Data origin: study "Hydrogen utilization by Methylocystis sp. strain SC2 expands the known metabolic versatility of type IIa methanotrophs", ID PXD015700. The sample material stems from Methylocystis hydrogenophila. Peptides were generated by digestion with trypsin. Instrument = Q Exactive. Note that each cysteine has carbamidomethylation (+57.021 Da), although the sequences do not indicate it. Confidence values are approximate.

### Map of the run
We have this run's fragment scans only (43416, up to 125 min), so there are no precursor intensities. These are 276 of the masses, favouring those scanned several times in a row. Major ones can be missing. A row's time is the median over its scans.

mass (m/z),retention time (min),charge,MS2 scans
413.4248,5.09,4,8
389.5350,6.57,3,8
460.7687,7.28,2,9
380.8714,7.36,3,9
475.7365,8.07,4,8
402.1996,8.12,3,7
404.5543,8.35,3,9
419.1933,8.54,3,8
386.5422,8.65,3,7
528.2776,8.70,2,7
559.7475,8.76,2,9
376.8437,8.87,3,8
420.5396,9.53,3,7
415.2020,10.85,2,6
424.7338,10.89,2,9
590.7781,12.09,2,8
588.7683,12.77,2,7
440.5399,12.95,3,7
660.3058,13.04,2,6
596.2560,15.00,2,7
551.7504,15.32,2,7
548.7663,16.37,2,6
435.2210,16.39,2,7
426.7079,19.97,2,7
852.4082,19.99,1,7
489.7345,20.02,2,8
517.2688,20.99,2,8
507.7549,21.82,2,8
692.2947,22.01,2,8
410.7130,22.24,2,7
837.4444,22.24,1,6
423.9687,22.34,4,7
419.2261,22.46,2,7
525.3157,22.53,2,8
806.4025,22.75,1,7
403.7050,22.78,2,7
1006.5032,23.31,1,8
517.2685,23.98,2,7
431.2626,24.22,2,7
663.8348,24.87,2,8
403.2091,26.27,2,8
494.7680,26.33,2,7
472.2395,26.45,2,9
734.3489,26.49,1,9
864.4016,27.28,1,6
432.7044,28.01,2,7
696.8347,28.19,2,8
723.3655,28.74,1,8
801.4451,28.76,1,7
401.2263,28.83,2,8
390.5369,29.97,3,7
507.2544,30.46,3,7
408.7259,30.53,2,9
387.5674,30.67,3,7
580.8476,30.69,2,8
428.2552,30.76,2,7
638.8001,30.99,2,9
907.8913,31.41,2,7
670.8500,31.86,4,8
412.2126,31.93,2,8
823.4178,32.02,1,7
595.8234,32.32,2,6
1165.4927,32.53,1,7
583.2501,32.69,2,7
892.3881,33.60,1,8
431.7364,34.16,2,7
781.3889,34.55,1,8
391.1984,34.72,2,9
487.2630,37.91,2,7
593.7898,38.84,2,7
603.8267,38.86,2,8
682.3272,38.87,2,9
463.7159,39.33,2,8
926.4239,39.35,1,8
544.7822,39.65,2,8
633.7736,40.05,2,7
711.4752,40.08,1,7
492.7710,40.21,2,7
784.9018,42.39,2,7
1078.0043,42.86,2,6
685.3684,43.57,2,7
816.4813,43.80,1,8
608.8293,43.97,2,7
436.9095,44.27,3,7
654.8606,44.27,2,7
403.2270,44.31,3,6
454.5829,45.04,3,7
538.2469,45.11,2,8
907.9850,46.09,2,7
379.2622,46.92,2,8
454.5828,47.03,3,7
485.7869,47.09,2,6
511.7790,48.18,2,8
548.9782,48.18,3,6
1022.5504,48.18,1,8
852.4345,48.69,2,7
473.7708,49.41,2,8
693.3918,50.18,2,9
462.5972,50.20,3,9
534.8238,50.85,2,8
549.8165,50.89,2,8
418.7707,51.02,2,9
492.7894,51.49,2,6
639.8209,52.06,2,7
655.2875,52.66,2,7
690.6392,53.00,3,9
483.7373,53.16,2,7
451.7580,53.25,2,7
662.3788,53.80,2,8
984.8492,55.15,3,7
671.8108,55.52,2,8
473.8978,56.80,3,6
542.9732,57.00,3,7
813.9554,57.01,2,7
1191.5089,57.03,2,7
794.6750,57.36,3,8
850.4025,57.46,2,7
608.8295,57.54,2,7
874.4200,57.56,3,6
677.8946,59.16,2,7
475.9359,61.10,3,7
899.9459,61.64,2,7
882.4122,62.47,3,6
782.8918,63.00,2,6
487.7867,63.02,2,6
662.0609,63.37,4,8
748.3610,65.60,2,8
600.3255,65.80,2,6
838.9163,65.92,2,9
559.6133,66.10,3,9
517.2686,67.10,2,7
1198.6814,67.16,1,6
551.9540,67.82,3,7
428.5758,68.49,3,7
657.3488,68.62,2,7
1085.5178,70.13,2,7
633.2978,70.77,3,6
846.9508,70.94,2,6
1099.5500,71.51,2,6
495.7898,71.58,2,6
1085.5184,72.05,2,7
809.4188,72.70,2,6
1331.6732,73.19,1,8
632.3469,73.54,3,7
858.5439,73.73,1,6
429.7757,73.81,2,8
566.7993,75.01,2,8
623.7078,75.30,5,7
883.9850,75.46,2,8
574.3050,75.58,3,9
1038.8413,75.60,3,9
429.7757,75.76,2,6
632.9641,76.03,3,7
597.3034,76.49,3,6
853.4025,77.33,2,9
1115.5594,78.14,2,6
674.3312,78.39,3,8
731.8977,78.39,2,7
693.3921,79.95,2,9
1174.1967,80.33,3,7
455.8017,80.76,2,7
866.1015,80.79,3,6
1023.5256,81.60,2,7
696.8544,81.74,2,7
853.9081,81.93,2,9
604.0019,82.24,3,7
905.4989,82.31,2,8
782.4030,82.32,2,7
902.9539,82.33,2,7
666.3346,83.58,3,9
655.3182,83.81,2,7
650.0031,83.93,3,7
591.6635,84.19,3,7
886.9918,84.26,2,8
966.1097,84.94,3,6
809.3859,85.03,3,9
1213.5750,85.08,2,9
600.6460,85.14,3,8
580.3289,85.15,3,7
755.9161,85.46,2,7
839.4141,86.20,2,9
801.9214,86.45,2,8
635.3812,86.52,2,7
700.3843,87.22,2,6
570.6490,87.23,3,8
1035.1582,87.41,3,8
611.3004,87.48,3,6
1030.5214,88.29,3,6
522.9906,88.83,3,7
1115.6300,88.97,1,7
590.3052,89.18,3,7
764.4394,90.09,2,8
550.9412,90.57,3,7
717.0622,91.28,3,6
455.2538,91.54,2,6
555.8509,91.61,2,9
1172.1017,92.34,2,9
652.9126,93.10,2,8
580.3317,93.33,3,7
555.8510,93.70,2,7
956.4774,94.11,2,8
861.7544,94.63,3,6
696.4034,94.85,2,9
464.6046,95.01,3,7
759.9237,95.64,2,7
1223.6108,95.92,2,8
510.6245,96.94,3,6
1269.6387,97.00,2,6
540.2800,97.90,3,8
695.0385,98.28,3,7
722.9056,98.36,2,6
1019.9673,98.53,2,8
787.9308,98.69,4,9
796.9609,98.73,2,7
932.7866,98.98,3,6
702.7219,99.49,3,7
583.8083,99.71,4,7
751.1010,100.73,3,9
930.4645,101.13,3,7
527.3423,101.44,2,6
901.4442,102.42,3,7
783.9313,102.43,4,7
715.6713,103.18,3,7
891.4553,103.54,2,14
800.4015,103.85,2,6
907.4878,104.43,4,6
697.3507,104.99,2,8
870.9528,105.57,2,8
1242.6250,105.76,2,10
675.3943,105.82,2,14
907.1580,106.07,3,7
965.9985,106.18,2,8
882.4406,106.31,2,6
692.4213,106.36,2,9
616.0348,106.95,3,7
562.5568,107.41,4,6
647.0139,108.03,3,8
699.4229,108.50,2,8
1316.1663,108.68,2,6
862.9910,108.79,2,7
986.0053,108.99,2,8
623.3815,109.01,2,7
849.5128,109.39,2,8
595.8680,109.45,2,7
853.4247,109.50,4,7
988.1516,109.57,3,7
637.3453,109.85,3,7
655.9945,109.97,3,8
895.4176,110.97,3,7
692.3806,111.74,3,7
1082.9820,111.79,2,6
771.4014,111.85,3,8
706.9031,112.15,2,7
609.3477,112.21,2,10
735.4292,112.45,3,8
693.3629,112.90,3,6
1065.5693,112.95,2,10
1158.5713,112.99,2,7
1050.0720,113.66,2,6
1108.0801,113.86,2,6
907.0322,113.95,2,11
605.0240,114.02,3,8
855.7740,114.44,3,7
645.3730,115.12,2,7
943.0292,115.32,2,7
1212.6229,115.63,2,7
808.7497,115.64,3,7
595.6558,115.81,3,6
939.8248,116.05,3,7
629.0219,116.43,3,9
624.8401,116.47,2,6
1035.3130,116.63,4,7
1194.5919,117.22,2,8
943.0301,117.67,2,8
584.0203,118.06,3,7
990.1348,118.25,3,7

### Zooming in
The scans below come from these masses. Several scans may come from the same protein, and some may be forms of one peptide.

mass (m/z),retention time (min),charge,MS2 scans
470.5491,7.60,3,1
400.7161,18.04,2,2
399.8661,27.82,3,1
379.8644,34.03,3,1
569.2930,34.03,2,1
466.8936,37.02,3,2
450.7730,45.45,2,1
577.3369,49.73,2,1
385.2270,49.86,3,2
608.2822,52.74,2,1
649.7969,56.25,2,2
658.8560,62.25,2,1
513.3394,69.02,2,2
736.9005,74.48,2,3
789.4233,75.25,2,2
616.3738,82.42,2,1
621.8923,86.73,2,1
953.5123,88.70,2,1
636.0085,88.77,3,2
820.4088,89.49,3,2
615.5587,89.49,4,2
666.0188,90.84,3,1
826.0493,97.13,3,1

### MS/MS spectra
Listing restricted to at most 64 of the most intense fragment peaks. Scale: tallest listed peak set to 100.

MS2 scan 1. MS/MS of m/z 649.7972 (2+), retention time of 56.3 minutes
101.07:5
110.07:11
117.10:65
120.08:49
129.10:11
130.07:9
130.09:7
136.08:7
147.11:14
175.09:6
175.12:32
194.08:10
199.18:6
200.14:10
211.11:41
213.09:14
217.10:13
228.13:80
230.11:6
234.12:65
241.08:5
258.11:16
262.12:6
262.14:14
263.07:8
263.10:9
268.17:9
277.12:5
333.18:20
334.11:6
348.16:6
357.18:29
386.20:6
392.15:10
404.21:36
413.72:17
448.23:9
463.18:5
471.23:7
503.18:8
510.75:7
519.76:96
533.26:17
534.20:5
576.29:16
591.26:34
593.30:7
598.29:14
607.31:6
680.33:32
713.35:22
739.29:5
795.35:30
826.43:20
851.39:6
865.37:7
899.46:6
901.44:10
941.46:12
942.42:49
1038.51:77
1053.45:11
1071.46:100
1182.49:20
Fragment ions:
m/z 147.11: y1 +K
m/z 262.14: y2 +D
m/z 333.18: y3 +A
m/z 404.21: y4 +A
m/z 533.26: y5 +E
m/z 680.33: y6 +F
m/z 795.35: y7 +D
m/z 942.42: y8 +F
m/z 1071.46: y9 +E
m/z 228.13: b2 +VQ
m/z 357.18: b3 +E
m/z 129.10: y1-H2O
m/z 130.09: y1-NH3
m/z 386.20: y4-H2O
m/z 1053.45: y9-H2O
m/z 1182.49: y10-NH3
m/z 591.26: y10-H2O 2+
m/z 211.11: b2-NH3
m/z 200.14: a2
m/z 230.11: int(QE-CO)
m/z 258.11: int(QE)
m/z 263.10: int(FD)
m/z 277.12: int(EF)
m/z 348.16: int(FEA)
m/z 392.15: int(EFD)
m/z 101.07: Imm-Q
m/z 120.08: Imm-F
Leading candidate: VQEFDFEAADK
Probability: 0.99

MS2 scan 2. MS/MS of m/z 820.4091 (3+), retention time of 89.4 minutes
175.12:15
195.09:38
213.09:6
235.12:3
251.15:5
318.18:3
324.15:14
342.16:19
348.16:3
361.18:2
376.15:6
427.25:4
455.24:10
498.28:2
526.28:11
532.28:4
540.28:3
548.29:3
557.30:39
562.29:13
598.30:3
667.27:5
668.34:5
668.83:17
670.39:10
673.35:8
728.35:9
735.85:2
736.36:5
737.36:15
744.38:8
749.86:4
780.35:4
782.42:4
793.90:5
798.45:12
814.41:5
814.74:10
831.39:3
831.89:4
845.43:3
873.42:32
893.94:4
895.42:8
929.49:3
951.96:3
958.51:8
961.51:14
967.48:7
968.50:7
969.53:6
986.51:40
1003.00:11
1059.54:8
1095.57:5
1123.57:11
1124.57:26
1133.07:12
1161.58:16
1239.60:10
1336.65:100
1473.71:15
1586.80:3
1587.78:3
Fragment ions:
m/z 175.12: y1 +R
m/z 361.18: y3 +AD
m/z 557.30: y5 +PV
m/z 670.39: y6 +I
m/z 798.45: y7 +Q
m/z 961.51: y8 +Y
m/z 1124.57: y9 +Y
m/z 1239.60: y10 +D
m/z 1336.65: y11 +P
m/z 668.83: y11 2+
m/z 1473.71: y12 +H
m/z 737.36: y12 2+
m/z 1586.80: y13 +I
m/z 793.90: y13 2+
m/z 893.94: y15 2+ +AE
m/z 967.48: y16 2+ +F
m/z 1003.00: y17 2+ +A
m/z 1059.54: y18 2+ +L
m/z 1133.07: y19 2+ +F
m/z 1161.58: y20 2+ +G
m/z 195.09: b2 +HG
m/z 342.16: b3 +F
m/z 455.24: b4 +L
m/z 526.28: b5 +A
m/z 673.35: b6 +F
m/z 744.38: b7 +A
m/z 873.42: b8 +E
m/z 986.51: b9 +I
m/z 1123.57: b10 +H
m/z 562.29: b10 2+
m/z 749.86: b13 2+ +PDY
m/z 831.39: b14 2+ +Y
m/z 895.42: b15 2+ +Q
m/z 951.96: b16 2+ +I
m/z 540.28: y5-NH3
m/z 728.35: y12-H2O 2+
m/z 324.15: b3-H2O
m/z 968.50: b9-H2O
m/z 427.25: a4
m/z 498.28: a5
m/z 845.43: a8
m/z 958.51: a9
m/z 1095.57: a10
m/z 814.41: precursor-H2O 3+
m/z 814.74: precursor-NH3 3+
m/z 213.09: int(PD)
m/z 235.12: int(HP)
m/z 251.15: int(IH)
m/z 318.18: int(GFL)
m/z 348.16: int(FAE)
m/z 376.15: int(PDY)
m/z 667.27: int(PDYYQ)
m/z 831.89: b14 2+ isotope
Leading candidate: HGFLAFAEIHPDYYQIPVADR
Probability: 0.99

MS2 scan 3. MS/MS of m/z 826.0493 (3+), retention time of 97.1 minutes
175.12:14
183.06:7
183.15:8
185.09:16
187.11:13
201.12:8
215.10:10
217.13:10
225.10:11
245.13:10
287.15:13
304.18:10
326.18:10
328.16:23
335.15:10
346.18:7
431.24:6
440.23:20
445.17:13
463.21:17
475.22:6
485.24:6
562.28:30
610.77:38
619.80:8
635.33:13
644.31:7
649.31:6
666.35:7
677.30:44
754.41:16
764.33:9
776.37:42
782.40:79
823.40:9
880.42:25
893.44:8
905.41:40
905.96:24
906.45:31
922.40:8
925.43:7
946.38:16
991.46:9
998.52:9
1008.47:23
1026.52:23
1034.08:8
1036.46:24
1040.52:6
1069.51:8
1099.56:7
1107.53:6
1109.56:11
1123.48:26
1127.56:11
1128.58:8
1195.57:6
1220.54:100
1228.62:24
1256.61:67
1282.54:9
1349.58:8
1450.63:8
Fragment ions:
m/z 175.12: y1 +R
m/z 335.15: y2 +C
m/z 463.21: y3 +Q
m/z 562.28: y4 +V
m/z 677.30: y5 +D
m/z 776.37: y6 +V
m/z 905.41: y7 +E
m/z 1036.46: y8 +M
m/z 1123.48: y9 +S
m/z 1220.54: y10 +P
m/z 610.77: y10 2+
m/z 1349.58: y11 +E
m/z 1450.63: y12 +T
m/z 304.18: b2 +FR
m/z 635.33: b5 +PSF
m/z 782.40: b6 +F
m/z 440.23: b7 2+ +P
m/z 1026.52: b8 +F
m/z 1127.56: b9 +T
m/z 1256.61: b10 +E
m/z 287.15: b2-NH3
m/z 1109.56: b9-H2O
m/z 619.80: b10-H2O 2+
m/z 754.41: a6
m/z 998.52: a8
m/z 1228.62: a10
m/z 185.09: int(PS)
m/z 187.11: int(VD-CO)
m/z 215.10: int(VD)
m/z 217.13: int(FP-CO)
m/z 245.13: int(FP)
m/z 328.16: int(PFT-H2O)
m/z 346.18: int(PFT)
m/z 445.17: int(EPSM)
m/z 475.22: int(PFTE)
Leading candidate: FRPSFFPFTEPSMEVDVQCR
Probability: 0.99

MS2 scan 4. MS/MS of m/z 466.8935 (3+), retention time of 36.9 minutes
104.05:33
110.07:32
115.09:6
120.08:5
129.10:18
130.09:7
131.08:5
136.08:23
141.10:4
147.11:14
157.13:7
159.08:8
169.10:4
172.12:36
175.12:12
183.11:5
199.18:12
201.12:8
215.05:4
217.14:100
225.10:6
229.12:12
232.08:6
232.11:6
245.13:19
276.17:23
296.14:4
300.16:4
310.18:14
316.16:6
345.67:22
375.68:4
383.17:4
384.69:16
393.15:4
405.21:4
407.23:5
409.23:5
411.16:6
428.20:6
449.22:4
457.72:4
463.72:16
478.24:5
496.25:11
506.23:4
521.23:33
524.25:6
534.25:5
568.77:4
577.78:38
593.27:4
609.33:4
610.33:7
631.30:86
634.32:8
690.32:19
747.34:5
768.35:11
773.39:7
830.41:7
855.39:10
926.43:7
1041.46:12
Fragment ions:
m/z 175.12: y1 +R
m/z 276.17: y2 +T
m/z 405.21: y3 +E
m/z 534.25: y4 +E
m/z 316.16: y5 2+ +P
m/z 855.39: y7 +SH
m/z 428.20: y7 2+
m/z 926.43: y8 +A
m/z 463.72: y8 2+
m/z 1041.46: y9 +D
m/z 521.23: y9 2+
m/z 577.78: y10 2+ +I
m/z 634.32: y11 2+ +L
m/z 245.13: b2 +ML
m/z 384.69: b7 2+
m/z 568.77: y10-H2O 2+
m/z 375.68: b7-H2O 2+
m/z 217.14: a2
m/z 131.08: int(AS-CO)
m/z 159.08: int(AS)
m/z 201.12: int(ID-CO)
m/z 225.10: int(SH)
m/z 229.12: int(ID)
m/z 296.14: int(ASH)
m/z 300.16: int(IDA)
m/z 411.16: int(DASH)
m/z 104.05: Imm-M
m/z 110.07: Imm-H
Leading candidate: MLIDASHPEETR
Probability: 0.99

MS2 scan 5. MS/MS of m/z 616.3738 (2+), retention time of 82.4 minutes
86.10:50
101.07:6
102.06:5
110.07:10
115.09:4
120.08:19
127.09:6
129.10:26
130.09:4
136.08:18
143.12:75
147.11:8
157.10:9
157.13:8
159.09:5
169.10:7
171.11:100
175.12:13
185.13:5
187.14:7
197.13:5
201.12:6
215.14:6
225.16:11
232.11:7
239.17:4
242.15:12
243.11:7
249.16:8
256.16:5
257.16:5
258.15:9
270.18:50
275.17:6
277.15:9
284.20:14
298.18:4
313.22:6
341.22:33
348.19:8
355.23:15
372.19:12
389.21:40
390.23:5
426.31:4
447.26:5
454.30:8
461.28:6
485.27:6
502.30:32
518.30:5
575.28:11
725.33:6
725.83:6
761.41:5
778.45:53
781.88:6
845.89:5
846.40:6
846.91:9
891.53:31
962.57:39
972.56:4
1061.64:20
Fragment ions:
m/z 147.11: y1 +K
m/z 275.17: y2 +Q
m/z 389.21: y3 +N
m/z 502.30: y4 +L
m/z 778.45: y6 +YI
m/z 891.53: y7 +L
m/z 962.57: y8 +A
m/z 1061.64: y9 +V
m/z 171.11: b2 +AV
m/z 270.18: b3 +V
m/z 341.22: b4 +A
m/z 454.30: b5 +L
m/z 129.10: y1-H2O
m/z 130.09: y1-NH3
m/z 257.16: y2-H2O
m/z 258.15: y2-NH3
m/z 372.19: y3-NH3
m/z 485.27: y4-NH3
m/z 761.41: y6-NH3
m/z 143.12: a2
m/z 313.22: a4
m/z 426.31: a5
m/z 157.13: int(AL-CO)
m/z 185.13: int(AL)
m/z 243.11: int(NQ)
m/z 249.16: int(LY-CO)
m/z 277.15: int(LY)
m/z 284.20: int(VAL)
m/z 348.19: int(ALY)
m/z 447.26: int(VALY)
m/z 461.28: int(ALYI)
m/z 86.10: Imm-L/I
m/z 101.07: Imm-Q
m/z 136.08: Imm-Y
Leading candidate: AVVALYILNQK
Probability: 0.99

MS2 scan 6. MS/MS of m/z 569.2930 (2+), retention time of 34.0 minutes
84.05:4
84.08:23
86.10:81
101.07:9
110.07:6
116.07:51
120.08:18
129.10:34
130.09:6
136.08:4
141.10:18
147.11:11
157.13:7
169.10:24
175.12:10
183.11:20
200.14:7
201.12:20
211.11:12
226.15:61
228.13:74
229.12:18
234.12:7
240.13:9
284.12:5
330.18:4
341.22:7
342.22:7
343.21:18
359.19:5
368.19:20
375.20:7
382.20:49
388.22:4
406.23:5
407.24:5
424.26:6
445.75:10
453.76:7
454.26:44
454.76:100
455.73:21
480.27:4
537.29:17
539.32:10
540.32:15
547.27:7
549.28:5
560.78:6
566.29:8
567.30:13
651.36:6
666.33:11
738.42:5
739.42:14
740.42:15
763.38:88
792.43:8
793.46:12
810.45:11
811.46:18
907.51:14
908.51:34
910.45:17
Fragment ions:
m/z 175.12: y1 +R
m/z 343.21: y3 +PA
m/z 480.27: y4 +H
m/z 537.29: y5 +G
m/z 666.33: y6 +E
m/z 763.38: y7 +P
m/z 382.20: y7 2+
m/z 910.45: y8 +F
m/z 455.73: y8 2+
m/z 228.13: b2 +LN
m/z 375.20: b3 +F
m/z 211.11: b2-NH3
m/z 200.14: a2
m/z 560.78: precursor-NH3 2+
m/z 284.12: int(PEG)
m/z 84.05: Imm-E-H2O
m/z 86.10: Imm-L/I
m/z 110.07: Imm-H
m/z 120.08: Imm-F
Leading candidate: LNFPEGHPAR
Probability: 0.99

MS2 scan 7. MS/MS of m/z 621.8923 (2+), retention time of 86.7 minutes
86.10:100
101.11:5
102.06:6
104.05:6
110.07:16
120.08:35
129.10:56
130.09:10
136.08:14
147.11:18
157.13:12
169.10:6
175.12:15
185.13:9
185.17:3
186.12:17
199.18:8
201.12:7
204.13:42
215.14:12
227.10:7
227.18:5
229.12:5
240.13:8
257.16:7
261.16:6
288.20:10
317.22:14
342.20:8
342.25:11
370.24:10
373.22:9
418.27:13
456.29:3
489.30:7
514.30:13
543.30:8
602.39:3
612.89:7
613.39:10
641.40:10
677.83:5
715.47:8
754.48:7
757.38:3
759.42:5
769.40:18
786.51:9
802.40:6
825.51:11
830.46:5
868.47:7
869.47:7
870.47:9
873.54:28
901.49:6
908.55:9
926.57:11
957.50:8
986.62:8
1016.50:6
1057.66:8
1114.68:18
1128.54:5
Fragment ions:
m/z 147.11: y1 +K
m/z 204.13: y2 +G
m/z 317.22: y3 +L
m/z 418.27: y4 +T
m/z 489.30: y5 +A
m/z 602.39: y6 +L
m/z 715.47: y7 +L
m/z 786.51: y8 +A
m/z 873.54: y9 +S
m/z 986.62: y10 +I
m/z 1057.66: y11 +A
m/z 1114.68: y12 +G
m/z 186.12: b2 +KG
m/z 257.16: b3 +A
m/z 370.24: b4 +I
m/z 641.40: b7 +SAL
m/z 754.48: b8 +L
m/z 825.51: b9 +A
m/z 926.57: b10 +T
m/z 129.10: y1-H2O
m/z 130.09: y1-NH3
m/z 169.10: b2-NH3
m/z 240.13: b3-NH3
m/z 908.55: b10-H2O
m/z 101.11: a1
m/z 342.25: a4
m/z 612.89: precursor-H2O 2+
m/z 157.13: int(AI-CO)
m/z 185.13: int(AI)
m/z 199.18: int(LL-CO)
m/z 201.12: int(IS)
m/z 215.14: int(TL)
m/z 227.18: int(LL)
m/z 86.10: Imm-L/I
m/z 613.39: precursor-H2O 2+ isotope
Leading candidate: KGAISALLATLGK
Probability: 0.99

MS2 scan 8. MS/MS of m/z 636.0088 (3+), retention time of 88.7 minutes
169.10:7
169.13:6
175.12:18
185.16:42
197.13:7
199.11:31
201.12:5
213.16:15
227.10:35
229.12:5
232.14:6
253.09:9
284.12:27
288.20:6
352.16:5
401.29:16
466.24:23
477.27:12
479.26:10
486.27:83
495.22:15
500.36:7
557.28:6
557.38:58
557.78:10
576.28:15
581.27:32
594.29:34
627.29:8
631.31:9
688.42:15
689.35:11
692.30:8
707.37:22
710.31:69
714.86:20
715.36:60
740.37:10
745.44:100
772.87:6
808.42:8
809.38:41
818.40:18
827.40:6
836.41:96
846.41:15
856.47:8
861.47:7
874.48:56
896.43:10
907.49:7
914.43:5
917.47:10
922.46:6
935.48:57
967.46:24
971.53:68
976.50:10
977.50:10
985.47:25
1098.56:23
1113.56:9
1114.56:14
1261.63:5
Fragment ions:
m/z 175.12: y1 +R
m/z 288.20: y2 +L
m/z 401.29: y3 +I
m/z 500.36: y4 +V
m/z 557.38: y5 +G
m/z 688.42: y6 +M
m/z 745.44: y7 +G
m/z 874.48: y8 +E
m/z 971.53: y9 +P
m/z 486.27: y9 2+
m/z 479.26: b4
m/z 594.29: b5 +D
m/z 707.37: b6 +L
m/z 836.41: b7 +E
m/z 935.48: b8 +V
m/z 856.47: y8-H2O
m/z 477.27: y9-H2O 2+
m/z 576.28: b5-H2O
m/z 818.40: b7-H2O
m/z 917.47: b8-H2O
m/z 808.42: a7
m/z 907.49: a8
m/z 169.13: int(VP-CO)
m/z 185.16: int(IV-CO)
m/z 197.13: int(VP)
m/z 199.11: int(PE-CO)
m/z 201.12: int(DL-CO)
m/z 213.16: int(IV)
m/z 227.10: int(PE)
m/z 229.12: int(DL)
m/z 253.09: int(HD)
m/z 284.12: int(PEG)
m/z 352.16: int(VHD)
m/z 495.22: int(HDLE)
Leading candidate: EIVHDLEVPEGMGVILR
Probability: 0.99

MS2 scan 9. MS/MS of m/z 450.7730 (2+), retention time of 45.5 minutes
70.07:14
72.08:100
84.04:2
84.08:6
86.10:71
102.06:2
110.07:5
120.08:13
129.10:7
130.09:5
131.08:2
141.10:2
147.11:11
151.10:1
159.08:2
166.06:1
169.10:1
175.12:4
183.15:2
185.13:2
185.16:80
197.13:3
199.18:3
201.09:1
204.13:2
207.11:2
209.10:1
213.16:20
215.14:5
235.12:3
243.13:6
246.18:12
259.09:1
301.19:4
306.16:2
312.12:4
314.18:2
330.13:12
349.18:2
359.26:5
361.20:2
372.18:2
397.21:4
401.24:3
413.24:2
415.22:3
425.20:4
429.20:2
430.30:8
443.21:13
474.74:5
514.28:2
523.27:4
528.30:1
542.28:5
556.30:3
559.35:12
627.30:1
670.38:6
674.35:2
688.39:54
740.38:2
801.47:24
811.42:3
Fragment ions:
m/z 147.11: y1 +K
m/z 246.18: y2 +V
m/z 359.26: y3 +L
m/z 430.30: y4 +A
m/z 559.35: y5 +E
m/z 688.39: y6 +E
m/z 801.47: y7 +L
m/z 401.24: y7 2+
m/z 213.16: b2 +VL
m/z 542.28: b5 +EEA
m/z 129.10: y1-H2O
m/z 130.09: y1-NH3
m/z 670.38: y6-H2O
m/z 185.16: a2
m/z 514.28: a5
m/z 185.13: int(AL)
m/z 201.09: int(EA)
m/z 215.14: int(LE-CO)
m/z 243.13: int(LE)
m/z 259.09: int(EE)
m/z 312.12: int(EEA-H2O)
m/z 330.13: int(EEA)
m/z 372.18: int(LEE)
m/z 413.24: int(EALV)
m/z 443.21: int(LEEA)
m/z 72.08: Imm-V
m/z 84.04: Imm-E-H2O
m/z 84.08: Imm-K-NH3
m/z 86.10: Imm-L/I
m/z 102.06: Imm-E
Leading candidate: VLEEALVK
Probability: 0.99

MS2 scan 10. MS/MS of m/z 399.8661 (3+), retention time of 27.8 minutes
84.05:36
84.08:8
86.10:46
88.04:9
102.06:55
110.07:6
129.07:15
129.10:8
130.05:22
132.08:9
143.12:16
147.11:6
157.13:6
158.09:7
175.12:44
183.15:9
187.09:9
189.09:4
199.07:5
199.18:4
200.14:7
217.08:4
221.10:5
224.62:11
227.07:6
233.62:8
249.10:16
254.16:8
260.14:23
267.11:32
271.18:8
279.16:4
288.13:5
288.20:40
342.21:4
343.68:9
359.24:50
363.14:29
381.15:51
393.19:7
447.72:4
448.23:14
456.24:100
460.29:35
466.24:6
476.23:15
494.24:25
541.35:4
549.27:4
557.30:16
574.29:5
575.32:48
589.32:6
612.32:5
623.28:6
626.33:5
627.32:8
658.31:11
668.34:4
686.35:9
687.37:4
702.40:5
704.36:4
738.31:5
Fragment ions:
m/z 175.12: y1 +R
m/z 288.20: y2 +L
m/z 359.24: y3 +A
m/z 460.29: y4 +T
m/z 575.32: y5 +D
m/z 704.36: y6 +E
m/z 466.24: y8 2+ +NI
m/z 267.11: b2 +EH
m/z 381.15: b3 +N
m/z 494.24: b4 +I
m/z 623.28: b5 +E
m/z 738.31: b6 +D
m/z 158.09: y1-NH3
m/z 271.18: y2-NH3
m/z 342.21: y3-NH3
m/z 557.30: y5-H2O
m/z 279.16: y5-H2O 2+
m/z 686.35: y6-H2O
m/z 343.68: y6-H2O 2+
m/z 249.10: b2-H2O
m/z 363.14: b3-H2O
m/z 476.23: b4-H2O
m/z 102.06: a1
m/z 189.09: int(DT-CO)
m/z 199.07: int(DT-H2O)
m/z 217.08: int(DT)
m/z 84.05: Imm-E-H2O
m/z 86.10: Imm-L/I
m/z 88.04: Imm-D
m/z 110.07: Imm-H
Leading candidate: EHNIEDTALR
Probability: 0.99

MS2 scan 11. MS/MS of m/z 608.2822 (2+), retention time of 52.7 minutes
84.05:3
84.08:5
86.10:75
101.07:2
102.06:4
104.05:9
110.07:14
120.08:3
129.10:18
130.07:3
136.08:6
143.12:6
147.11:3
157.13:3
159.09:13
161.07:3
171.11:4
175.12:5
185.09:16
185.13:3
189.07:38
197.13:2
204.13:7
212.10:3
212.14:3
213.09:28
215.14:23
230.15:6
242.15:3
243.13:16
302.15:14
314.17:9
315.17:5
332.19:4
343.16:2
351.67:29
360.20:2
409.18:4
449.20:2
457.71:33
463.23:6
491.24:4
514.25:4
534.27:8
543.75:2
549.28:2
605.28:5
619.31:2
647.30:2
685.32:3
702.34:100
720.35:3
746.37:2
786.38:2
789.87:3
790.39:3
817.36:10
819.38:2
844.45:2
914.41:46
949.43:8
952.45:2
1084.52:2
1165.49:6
Fragment ions: none
Leading candidate: unidentified

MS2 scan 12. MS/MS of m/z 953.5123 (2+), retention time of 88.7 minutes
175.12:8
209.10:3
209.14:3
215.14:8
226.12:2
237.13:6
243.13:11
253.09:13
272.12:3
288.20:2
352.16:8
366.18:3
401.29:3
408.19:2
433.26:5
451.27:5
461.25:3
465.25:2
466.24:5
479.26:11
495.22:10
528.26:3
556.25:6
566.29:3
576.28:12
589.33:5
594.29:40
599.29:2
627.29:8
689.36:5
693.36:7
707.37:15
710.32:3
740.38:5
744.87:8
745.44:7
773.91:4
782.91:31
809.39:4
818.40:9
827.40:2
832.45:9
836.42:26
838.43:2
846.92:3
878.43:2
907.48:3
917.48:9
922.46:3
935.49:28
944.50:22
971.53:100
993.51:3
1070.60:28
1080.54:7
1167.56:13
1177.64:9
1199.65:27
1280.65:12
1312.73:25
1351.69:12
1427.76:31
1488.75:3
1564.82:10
Same neutral mass as scan 8, in a different charge state and at about the same time. Recurring here: that scan's b6, b7, b8, y1, y2, y3, y7 and y9.
Fragment ions:
m/z 175.12: y1 +R
m/z 288.20: y2 +L
m/z 401.29: y3 +I
m/z 745.44: y7
m/z 971.53: y9 +PE
m/z 1070.60: y10 +V
m/z 1199.65: y11 +E
m/z 1312.73: y12 +L
m/z 1427.76: y13 +D
m/z 1564.82: y14 +H
m/z 782.91: y14 2+
m/z 832.45: y15 2+ +V
m/z 243.13: b2 +EI
m/z 479.26: b4 +VH
m/z 594.29: b5 +D
m/z 707.37: b6 +L
m/z 836.42: b7 +E
m/z 935.49: b8 +V
m/z 773.91: y14-H2O 2+
m/z 461.25: b4-H2O
m/z 576.28: b5-H2O
m/z 689.36: b6-H2O
m/z 818.40: b7-H2O
m/z 917.48: b8-H2O
m/z 215.14: a2
m/z 451.27: a4
m/z 566.29: a5
m/z 944.50: precursor-H2O 2+
m/z 209.14: int(VH-CO)
m/z 237.13: int(VH)
m/z 253.09: int(HD)
m/z 352.16: int(VHD)
m/z 366.18: int(HDL)
m/z 465.25: int(IVHD)
m/z 495.22: int(HDLE)
Leading candidate: EIVHDLEVPEGMGVILR
Probability: 0.99

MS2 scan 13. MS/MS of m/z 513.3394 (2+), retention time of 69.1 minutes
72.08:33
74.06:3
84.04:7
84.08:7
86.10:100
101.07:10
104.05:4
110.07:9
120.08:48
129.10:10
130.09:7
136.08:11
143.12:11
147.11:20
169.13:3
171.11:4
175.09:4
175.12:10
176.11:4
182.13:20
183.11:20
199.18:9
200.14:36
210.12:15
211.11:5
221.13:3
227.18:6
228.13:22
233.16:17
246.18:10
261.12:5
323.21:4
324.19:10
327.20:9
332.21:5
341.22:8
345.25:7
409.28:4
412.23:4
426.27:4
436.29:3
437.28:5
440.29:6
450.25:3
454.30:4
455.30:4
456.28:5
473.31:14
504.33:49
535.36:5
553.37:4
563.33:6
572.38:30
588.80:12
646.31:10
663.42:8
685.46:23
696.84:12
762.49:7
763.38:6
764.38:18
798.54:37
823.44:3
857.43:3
Fragment ions:
m/z 147.11: y1 +K
m/z 246.18: y2 +V
m/z 345.25: y3 +V
m/z 473.31: y4 +Q
m/z 572.38: y5 +V
m/z 685.46: y6 +L
m/z 798.54: y7 +L
m/z 228.13: b2 +QV
m/z 341.22: b3 +L
m/z 454.30: b4 +L
m/z 553.37: b5 +V
m/z 129.10: y1-H2O
m/z 130.09: y1-NH3
m/z 455.30: y4-H2O
m/z 456.28: y4-NH3
m/z 210.12: b2-H2O
m/z 211.11: b2-NH3
m/z 323.21: b3-H2O
m/z 324.19: b3-NH3
m/z 436.29: b4-H2O
m/z 437.28: b4-NH3
m/z 535.36: b5-H2O
m/z 663.42: b6-H2O
m/z 762.49: b7-H2O
m/z 101.07: a1
m/z 200.14: a2
m/z 504.33: precursor-H2O 2+
m/z 199.18: int(LL-CO)
m/z 227.18: int(LL)
m/z 327.20: int(VQV)
m/z 426.27: int(VQVV)
m/z 440.29: int(LVQV)
m/z 72.08: Imm-V
m/z 84.04: Imm-Q-NH3
m/z 84.08: Imm-K-NH3
m/z 86.10: Imm-L/I
Leading candidate: QVLLVQVVK
Probability: 0.99

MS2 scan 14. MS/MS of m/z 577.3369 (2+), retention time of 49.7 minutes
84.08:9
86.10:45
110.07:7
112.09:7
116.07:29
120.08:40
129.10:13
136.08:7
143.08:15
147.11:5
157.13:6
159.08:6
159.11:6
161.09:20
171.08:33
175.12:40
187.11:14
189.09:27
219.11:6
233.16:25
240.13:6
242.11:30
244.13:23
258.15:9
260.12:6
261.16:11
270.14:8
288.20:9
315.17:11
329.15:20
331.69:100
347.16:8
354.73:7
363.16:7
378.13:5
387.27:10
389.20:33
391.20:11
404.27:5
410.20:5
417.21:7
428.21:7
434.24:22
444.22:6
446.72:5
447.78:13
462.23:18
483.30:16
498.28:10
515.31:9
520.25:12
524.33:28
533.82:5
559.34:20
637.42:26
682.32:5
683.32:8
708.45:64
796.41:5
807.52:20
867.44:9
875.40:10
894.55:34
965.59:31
Fragment ions:
m/z 175.12: y1 +R
m/z 288.20: y2 +L
m/z 387.27: y3 +V
m/z 524.33: y4 +H
m/z 637.42: y5 +L
m/z 708.45: y6 +A
m/z 354.73: y6 2+
m/z 807.52: y7 +V
m/z 404.27: y7 2+
m/z 894.55: y8 +S
m/z 447.78: y8 2+
m/z 965.59: y9 +A
m/z 483.30: y9 2+
m/z 533.82: y10 2+ +T
m/z 189.09: b2 +ST
m/z 260.12: b3 +A
m/z 347.16: b4 +S
m/z 171.08: b2-H2O
m/z 242.11: b3-H2O
m/z 329.15: b4-H2O
m/z 428.21: b5-H2O
m/z 161.09: a2
m/z 159.08: int(AS)
m/z 159.11: int(SV-CO)
m/z 187.11: int(SV)
m/z 86.10: Imm-L/I
m/z 110.07: Imm-H
m/z 112.09: Imm-R-NH3
Leading candidate: STASVALHVLR
Probability: 0.99

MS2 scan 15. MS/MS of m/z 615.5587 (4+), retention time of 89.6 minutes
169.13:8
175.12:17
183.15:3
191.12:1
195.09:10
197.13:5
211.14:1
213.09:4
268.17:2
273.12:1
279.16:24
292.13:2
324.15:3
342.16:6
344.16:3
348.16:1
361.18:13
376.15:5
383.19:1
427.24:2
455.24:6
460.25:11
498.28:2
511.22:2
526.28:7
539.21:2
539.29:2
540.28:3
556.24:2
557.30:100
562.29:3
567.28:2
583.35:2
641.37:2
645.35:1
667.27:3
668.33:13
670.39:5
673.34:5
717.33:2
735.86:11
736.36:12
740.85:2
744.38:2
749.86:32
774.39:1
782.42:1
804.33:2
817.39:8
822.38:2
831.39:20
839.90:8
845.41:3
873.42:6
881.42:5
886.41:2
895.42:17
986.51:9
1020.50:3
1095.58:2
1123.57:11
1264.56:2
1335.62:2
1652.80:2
Same neutral mass as scan 2, at another charge and at about the same time. The peaks in common include that scan's b10 2+, b13 2+, b14 2+, b15 2+, y1, y3, y5 and y6.
Fragment ions:
m/z 175.12: y1 +R
m/z 361.18: y3 +AD
m/z 460.25: y4 +V
m/z 557.30: y5 +P
m/z 279.16: y5 2+
m/z 670.39: y6 +I
m/z 195.09: b2 +HG
m/z 342.16: b3 +F
m/z 455.24: b4 +L
m/z 526.28: b5 +A
m/z 673.34: b6 +F
m/z 744.38: b7 +A
m/z 873.42: b8 +E
m/z 986.51: b9 +I
m/z 1123.57: b10 +H
m/z 562.29: b10 2+
m/z 668.33: b12 2+ +PD
m/z 749.86: b13 2+ +Y
m/z 831.39: b14 2+ +Y
m/z 895.42: b15 2+ +Q
m/z 273.12: y2-NH3
m/z 344.16: y3-NH3
m/z 539.29: y5-H2O
m/z 540.28: y5-NH3
m/z 324.15: b3-H2O
m/z 740.85: b13-H2O 2+
m/z 822.38: b14-H2O 2+
m/z 886.41: b15-H2O 2+
m/z 427.24: a4
m/z 498.28: a5
m/z 645.35: a6
m/z 1095.58: a10
m/z 169.13: int(PV-CO)
m/z 183.15: int(IP-CO)
m/z 197.13: int(PV)
m/z 211.14: int(IP)
m/z 213.09: int(PD)
m/z 268.17: int(PVA)
m/z 292.13: int(YQ)
m/z 348.16: int(FAE)
m/z 376.15: int(PDY)
m/z 383.19: int(PVAD)
m/z 539.21: int(PDYY)
m/z 667.27: int(PDYYQ)
Leading candidate: HGFLAFAEIHPDYYQIPVADR
Probability: 0.99

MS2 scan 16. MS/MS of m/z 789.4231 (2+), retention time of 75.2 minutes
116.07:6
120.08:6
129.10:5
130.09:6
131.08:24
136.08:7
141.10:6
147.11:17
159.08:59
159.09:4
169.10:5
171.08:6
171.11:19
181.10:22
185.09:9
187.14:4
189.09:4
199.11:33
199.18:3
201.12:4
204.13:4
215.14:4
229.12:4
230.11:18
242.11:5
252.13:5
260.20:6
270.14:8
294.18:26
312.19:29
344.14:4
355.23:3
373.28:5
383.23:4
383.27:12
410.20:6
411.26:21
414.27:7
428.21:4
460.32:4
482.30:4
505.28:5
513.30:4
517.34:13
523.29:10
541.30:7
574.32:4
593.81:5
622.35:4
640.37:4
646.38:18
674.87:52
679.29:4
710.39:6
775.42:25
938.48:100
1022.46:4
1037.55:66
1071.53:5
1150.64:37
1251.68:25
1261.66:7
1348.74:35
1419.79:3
Fragment ions:
m/z 147.11: y1 +K
m/z 260.20: y2 +I
m/z 373.28: y3 +L
m/z 460.32: y4 +S
m/z 517.34: y5 +G
m/z 646.38: y6 +E
m/z 775.42: y7 +E
m/z 938.48: y8 +Y
m/z 1037.55: y9 +V
m/z 1150.64: y10 +L
m/z 1251.68: y11 +T
m/z 1348.74: y12 +P
m/z 674.87: y12 2+
m/z 710.39: y13 2+ +A
m/z 159.08: b2 +SA
m/z 230.11: b3 +A
m/z 428.21: b5 +PT
m/z 541.30: b6 +L
m/z 640.37: b7 +V
m/z 129.10: y1-H2O
m/z 130.09: y1-NH3
m/z 410.20: b5-H2O
m/z 523.29: b6-H2O
m/z 622.35: b7-H2O
m/z 131.08: a2
m/z 513.30: a6
m/z 141.10: int(AP-CO)
m/z 169.10: int(AP)
m/z 171.11: int(PT-CO)
m/z 181.10: int(PT-H2O)
m/z 187.14: int(TL-CO)
m/z 199.11: int(PT)
m/z 201.12: int(SL)
m/z 215.14: int(TL)
m/z 252.13: int(APT-H2O)
m/z 270.14: int(APT)
m/z 294.18: int(PTL-H2O)
m/z 312.19: int(PTL)
m/z 383.23: int(APTL)
m/z 411.26: int(PTLV)
m/z 574.32: int(PTLVY)
m/z 136.08: Imm-Y
Leading candidate: SAAPTLVYEEGSLIK
Probability: 0.99

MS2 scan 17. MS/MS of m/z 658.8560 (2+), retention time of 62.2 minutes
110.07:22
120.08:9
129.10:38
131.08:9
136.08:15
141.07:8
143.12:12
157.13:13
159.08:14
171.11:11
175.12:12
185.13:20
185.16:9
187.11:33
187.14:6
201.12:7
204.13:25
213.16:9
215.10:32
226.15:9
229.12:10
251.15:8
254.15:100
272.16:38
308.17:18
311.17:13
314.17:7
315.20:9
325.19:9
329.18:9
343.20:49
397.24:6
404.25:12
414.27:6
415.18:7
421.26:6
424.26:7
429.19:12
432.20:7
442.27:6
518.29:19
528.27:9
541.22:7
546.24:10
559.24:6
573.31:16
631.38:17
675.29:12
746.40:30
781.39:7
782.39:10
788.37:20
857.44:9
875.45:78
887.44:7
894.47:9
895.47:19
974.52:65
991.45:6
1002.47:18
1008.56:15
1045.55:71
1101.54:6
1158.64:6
Fragment ions:
m/z 204.13: y2 +KG
m/z 404.25: y4 +SL
m/z 518.29: y5 +N
m/z 631.38: y6 +I
m/z 746.40: y7 +D
m/z 875.45: y8 +E
m/z 974.52: y9 +V
m/z 1045.55: y10 +A
m/z 1158.64: y11 +I
m/z 159.08: b2 +GT
m/z 272.16: b3 +I
m/z 343.20: b4 +A
m/z 442.27: b5 +V
m/z 187.11: y2-NH3
m/z 857.44: y8-H2O
m/z 141.07: b2-H2O
m/z 254.15: b3-H2O
m/z 325.19: b4-H2O
m/z 424.26: b5-H2O
m/z 131.08: a2
m/z 315.20: a4
m/z 414.27: a5
m/z 143.12: int(AV-CO)
m/z 157.13: int(IA-CO)
m/z 171.11: int(AV)
m/z 185.13: int(IA)
m/z 201.12: int(SL)
m/z 229.12: int(VE)
m/z 415.18: int(AVED)
Leading candidate: GTIAVEDINSLKG
Probability: 0.99

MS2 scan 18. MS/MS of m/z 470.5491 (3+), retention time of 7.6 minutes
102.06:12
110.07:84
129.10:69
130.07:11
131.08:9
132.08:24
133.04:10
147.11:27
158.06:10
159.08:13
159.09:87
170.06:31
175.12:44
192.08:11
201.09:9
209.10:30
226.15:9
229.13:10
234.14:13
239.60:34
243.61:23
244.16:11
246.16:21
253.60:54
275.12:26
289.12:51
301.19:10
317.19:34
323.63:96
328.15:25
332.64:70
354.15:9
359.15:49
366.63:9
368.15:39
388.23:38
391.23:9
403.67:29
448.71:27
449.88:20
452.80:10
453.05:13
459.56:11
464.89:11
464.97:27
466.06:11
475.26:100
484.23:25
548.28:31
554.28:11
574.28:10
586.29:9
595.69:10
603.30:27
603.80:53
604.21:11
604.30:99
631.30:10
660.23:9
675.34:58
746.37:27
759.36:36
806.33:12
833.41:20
Fragment ions:
m/z 175.12: y1 +R
m/z 246.16: y2 +A
m/z 317.19: y3 +A
m/z 388.23: y4 +A
m/z 475.26: y5 +S
m/z 604.30: y6 +E
m/z 675.34: y7 +A
m/z 746.37: y8 +A
m/z 833.41: y9 +S
m/z 209.10: b2 +HA
m/z 253.60: b4 2+ +HC
m/z 289.12: b5 2+ +A
m/z 332.64: b6 2+ +S
m/z 368.15: b7 2+ +A
m/z 806.33: b8 +A
m/z 403.67: b8 2+
m/z 229.13: y2-NH3
m/z 586.29: y6-H2O
m/z 328.15: b3-H2O
m/z 323.63: b6-H2O 2+
m/z 359.15: b7-H2O 2+
m/z 131.08: int(AS-CO)
m/z 159.08: int(AS)
m/z 201.09: int(AE)
m/z 102.06: Imm-E
m/z 110.07: Imm-H
m/z 133.04: Imm-C(cam)
Leading candidate: HAHCASAAESAAAR
Probability: 0.99

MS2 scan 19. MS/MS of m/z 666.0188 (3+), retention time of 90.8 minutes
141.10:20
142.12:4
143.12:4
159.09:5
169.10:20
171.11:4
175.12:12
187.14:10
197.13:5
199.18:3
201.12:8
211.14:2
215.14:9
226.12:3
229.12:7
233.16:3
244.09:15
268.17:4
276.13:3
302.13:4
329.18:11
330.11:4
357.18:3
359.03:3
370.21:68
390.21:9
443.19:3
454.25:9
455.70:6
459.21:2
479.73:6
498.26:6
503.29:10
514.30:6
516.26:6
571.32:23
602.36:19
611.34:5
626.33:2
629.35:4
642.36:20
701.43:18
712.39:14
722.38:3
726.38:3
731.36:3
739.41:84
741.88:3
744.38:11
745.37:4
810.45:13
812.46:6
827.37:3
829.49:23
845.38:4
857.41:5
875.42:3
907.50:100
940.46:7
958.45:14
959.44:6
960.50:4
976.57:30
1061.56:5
Fragment ions:
m/z 175.12: y1 +R
m/z 514.30: y4 +PLE
m/z 571.32: y5 +G
m/z 642.36: y6 +A
m/z 739.41: y7 +P
m/z 370.21: y7 2+
m/z 810.45: y8 +A
m/z 907.50: y9 +P
m/z 454.25: y9 2+
m/z 215.14: b2 +LT
m/z 516.26: b5 +AET
m/z 629.35: b6 +L
m/z 744.38: b7 +D
m/z 875.42: b8 +M
m/z 722.38: y7-NH3
m/z 197.13: b2-H2O
m/z 268.17: b3-H2O
m/z 498.26: b5-H2O
m/z 611.34: b6-H2O
m/z 857.41: b8-H2O
m/z 958.45: b9-H2O
m/z 187.14: a2
m/z 141.10: int(PA-CO)
m/z 169.10: int(PA)
m/z 201.12: int(LD-CO)
m/z 211.14: int(LP)
m/z 226.12: int(PAG)
m/z 229.12: int(LD)
m/z 302.13: int(TAE)
Leading candidate: LTAETLDMTLPAPAGPLER
Probability: 0.99
Likely co-fragmented peptide: AGDIFQVVLSQR, 2+, precursor 666.87. Ions: b3 244.09, b4 357.18, y3 390.21, y4 503.29, y5 602.36, y6 701.43, y7 829.49

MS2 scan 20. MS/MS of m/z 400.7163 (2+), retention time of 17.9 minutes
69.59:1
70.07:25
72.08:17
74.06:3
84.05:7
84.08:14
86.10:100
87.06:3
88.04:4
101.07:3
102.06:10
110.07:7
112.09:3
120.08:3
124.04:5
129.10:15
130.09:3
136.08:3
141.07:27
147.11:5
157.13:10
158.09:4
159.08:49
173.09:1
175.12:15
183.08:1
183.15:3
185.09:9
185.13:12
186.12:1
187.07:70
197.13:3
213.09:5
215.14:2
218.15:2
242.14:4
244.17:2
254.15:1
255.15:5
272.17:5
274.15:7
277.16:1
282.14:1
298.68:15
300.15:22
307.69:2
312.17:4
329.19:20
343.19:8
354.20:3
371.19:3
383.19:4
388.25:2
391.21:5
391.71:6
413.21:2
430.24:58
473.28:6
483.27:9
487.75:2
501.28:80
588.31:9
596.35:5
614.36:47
Fragment ions:
m/z 175.12: y1 +R
m/z 272.17: y2 +P
m/z 329.19: y3 +G
m/z 430.24: y4 +T
m/z 501.28: y5 +A
m/z 614.36: y6 +L
m/z 307.69: y6 2+
m/z 187.07: b2 +GE
m/z 300.15: b3 +L
m/z 371.19: b4 +A
m/z 158.09: y1-NH3
m/z 255.15: y2-NH3
m/z 312.17: y3-NH3
m/z 413.21: y4-NH3
m/z 483.27: y5-H2O
m/z 242.14: y5-H2O 2+
m/z 596.35: y6-H2O
m/z 298.68: y6-H2O 2+
m/z 282.14: b3-H2O
m/z 159.08: a2
m/z 391.71: precursor-H2O 2+
m/z 157.13: int(LA-CO)
m/z 173.09: int(AT)
m/z 185.13: int(LA)
m/z 70.07: Imm-P
m/z 74.06: Imm-T
m/z 84.05: Imm-E-H2O
m/z 86.10: Imm-L/I
m/z 102.06: Imm-E
m/z 112.09: Imm-R-NH3
Leading candidate: GELATGPR
Probability: 0.99

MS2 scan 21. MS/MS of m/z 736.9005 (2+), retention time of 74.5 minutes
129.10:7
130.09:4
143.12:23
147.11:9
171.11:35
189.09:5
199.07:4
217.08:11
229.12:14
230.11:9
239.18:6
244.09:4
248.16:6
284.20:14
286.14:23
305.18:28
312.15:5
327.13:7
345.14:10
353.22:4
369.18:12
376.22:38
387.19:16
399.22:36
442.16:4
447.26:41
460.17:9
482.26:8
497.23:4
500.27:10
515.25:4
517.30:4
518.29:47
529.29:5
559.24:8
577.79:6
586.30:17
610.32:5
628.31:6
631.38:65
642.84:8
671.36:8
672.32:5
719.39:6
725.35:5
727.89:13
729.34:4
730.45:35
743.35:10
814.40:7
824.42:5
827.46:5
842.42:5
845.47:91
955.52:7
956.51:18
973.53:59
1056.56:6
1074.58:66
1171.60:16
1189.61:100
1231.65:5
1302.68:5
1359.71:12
Fragment ions: none
Leading candidate: no peptide assigned

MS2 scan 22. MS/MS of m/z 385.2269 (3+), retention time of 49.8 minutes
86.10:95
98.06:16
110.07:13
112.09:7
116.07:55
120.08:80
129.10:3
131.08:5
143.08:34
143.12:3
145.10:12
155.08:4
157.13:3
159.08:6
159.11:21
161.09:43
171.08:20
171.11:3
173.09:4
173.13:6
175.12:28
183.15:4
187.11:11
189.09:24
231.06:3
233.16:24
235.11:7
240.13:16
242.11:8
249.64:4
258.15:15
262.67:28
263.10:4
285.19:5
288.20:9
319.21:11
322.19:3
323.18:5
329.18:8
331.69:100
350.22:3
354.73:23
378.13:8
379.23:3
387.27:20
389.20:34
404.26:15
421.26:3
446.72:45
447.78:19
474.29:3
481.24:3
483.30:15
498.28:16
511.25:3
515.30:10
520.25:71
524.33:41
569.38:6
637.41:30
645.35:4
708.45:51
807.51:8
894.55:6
Same neutral mass as scan 14, in a different charge state and at about the same time. Recurring here: that scan's y5, y6, y6 2+, y7, y7 2+, y8, y8 2+ and y9 2+.
Fragment ions:
m/z 175.12: y1 +R
m/z 288.20: y2 +L
m/z 387.27: y3 +V
m/z 524.33: y4 +H
m/z 262.67: y4 2+
m/z 637.41: y5 +L
m/z 319.21: y5 2+
m/z 708.45: y6 +A
m/z 354.73: y6 2+
m/z 807.51: y7 +V
m/z 404.26: y7 2+
m/z 894.55: y8 +S
m/z 447.78: y8 2+
m/z 483.30: y9 2+ +A
m/z 189.09: b2 +ST
m/z 474.29: y9-H2O 2+
m/z 171.08: b2-H2O
m/z 242.11: b3-H2O
m/z 161.09: a2
m/z 379.23: precursor-H2O 3+
m/z 131.08: int(AS-CO)
m/z 143.12: int(VA-CO)
m/z 145.10: int(TA-CO)
m/z 155.08: int(TA-H2O)
m/z 159.08: int(AS)
m/z 159.11: int(SV-CO)
m/z 171.11: int(VA)
m/z 173.09: int(TA)
m/z 187.11: int(SV)
m/z 322.19: int(ALH)
m/z 329.18: int(ASVA)
m/z 350.22: int(LHV)
m/z 421.26: int(VALH)
m/z 86.10: Imm-L/I
m/z 110.07: Imm-H
m/z 112.09: Imm-R-NH3
Leading candidate: STASVALHVLR
Probability: 0.99

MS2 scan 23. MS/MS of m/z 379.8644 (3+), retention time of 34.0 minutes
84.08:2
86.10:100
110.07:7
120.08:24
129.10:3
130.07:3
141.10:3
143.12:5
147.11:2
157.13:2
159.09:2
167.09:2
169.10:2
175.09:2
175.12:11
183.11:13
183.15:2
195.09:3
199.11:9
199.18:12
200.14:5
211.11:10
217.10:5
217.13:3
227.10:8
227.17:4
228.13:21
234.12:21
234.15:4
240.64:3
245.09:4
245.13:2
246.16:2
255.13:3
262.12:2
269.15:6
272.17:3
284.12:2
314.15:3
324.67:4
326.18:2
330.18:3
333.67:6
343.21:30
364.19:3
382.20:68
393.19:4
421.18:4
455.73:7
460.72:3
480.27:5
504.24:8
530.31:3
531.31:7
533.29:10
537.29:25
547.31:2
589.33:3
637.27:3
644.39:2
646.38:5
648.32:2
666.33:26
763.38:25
The same neutral mass as scan 6, at another charge and at about the same time. The peaks in common include scan 6's y1, y3, y4, y5, y6, y7, y7 2+ and y8 2+.
Fragment ions:
m/z 175.12: y1 +R
m/z 246.16: y2 +A
m/z 343.21: y3 +P
m/z 480.27: y4 +H
m/z 240.64: y4 2+
m/z 537.29: y5 +G
m/z 269.15: y5 2+
m/z 666.33: y6 +E
m/z 333.67: y6 2+
m/z 763.38: y7 +P
m/z 382.20: y7 2+
m/z 255.13: y7 3+
m/z 455.73: y8 2+ +F
m/z 228.13: b2 +LN
m/z 326.18: y3-NH3
m/z 648.32: y6-H2O
m/z 324.67: y6-H2O 2+
m/z 504.24: y9-NH3 2+
m/z 211.11: b2-NH3
m/z 200.14: a2
m/z 141.10: int(PA-CO)
m/z 167.09: int(GH-CO)
m/z 169.10: int(PA)
m/z 195.09: int(GH)
m/z 199.11: int(PE-CO)
m/z 217.13: int(FP-CO)
m/z 227.10: int(PE)
m/z 234.12: int(NF-CO)
m/z 245.13: int(FP)
m/z 262.12: int(NF)
m/z 284.12: int(PEG)
m/z 421.18: int(PEGH)
m/z 86.10: Imm-L/I
m/z 110.07: Imm-H
m/z 120.08: Imm-F
Leading candidate: LNFPEGHPAR
Probability: 0.99

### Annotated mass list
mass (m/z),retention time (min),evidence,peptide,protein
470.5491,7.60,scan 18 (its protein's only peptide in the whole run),HAHCASAAESAAAR,AAA family ATPase (A0ABX6EG11) (rests on one peptide)
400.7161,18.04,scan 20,GELATGPR,rne
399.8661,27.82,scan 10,EHNIEDTALR,rne
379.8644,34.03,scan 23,LNFPEGHPAR,pheS
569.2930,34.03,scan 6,LNFPEGHPAR,pheS
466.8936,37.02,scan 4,MLIDASHPEETR,rne
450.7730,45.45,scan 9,VLEEALVK,rne
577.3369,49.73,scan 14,STASVALHVLR,rne
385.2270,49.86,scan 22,STASVALHVLR,rne
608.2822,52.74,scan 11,unassigned,-
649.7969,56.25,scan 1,VQEFDFEAADK,rne
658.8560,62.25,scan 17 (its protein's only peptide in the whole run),GTIAVEDINSLKG,nuoK (rests on one peptide)
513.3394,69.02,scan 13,QVLLVQVVK,rne
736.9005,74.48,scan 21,unassigned,-
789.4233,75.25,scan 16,SAAPTLVYEEGSLIK,rne
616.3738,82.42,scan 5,AVVALYILNQK,rne
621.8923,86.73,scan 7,KGAISALLATLGK,pheS
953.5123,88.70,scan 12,EIVHDLEVPEGMGVILR,rne
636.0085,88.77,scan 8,EIVHDLEVPEGMGVILR,rne
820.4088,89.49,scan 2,HGFLAFAEIHPDYYQIPVADR,rne
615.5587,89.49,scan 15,HGFLAFAEIHPDYYQIPVADR,rne
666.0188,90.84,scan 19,LTAETLDMTLPAPAGPLER,pheS
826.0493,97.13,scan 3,FRPSFFPFTEPSMEVDVQCR,pheS

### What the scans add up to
- Scans 1, 2, 4, 5, 8, 9, 10, 12, 13, 14, 15, 16, 20 and 22: 11 peptides of Ribonuclease E (rne, A0ABX6EJU7, Methylocystis rosea). These scans cover residues 5-16, 25-35, 66-86, 343-351, 399-415, 447-461, 557-566, 660-678, 690-700 and 734-741 of its 1001 residues.
- Scans 3, 6, 7, 19 and 23: 4 peptides of Phenylalanine--tRNA ligase alpha subunit (pheS, A0ABX6EF11, Methylocystis rosea). These scans cover residues 35-47, 87-105, 145-154 and 250-269 of its 359 residues.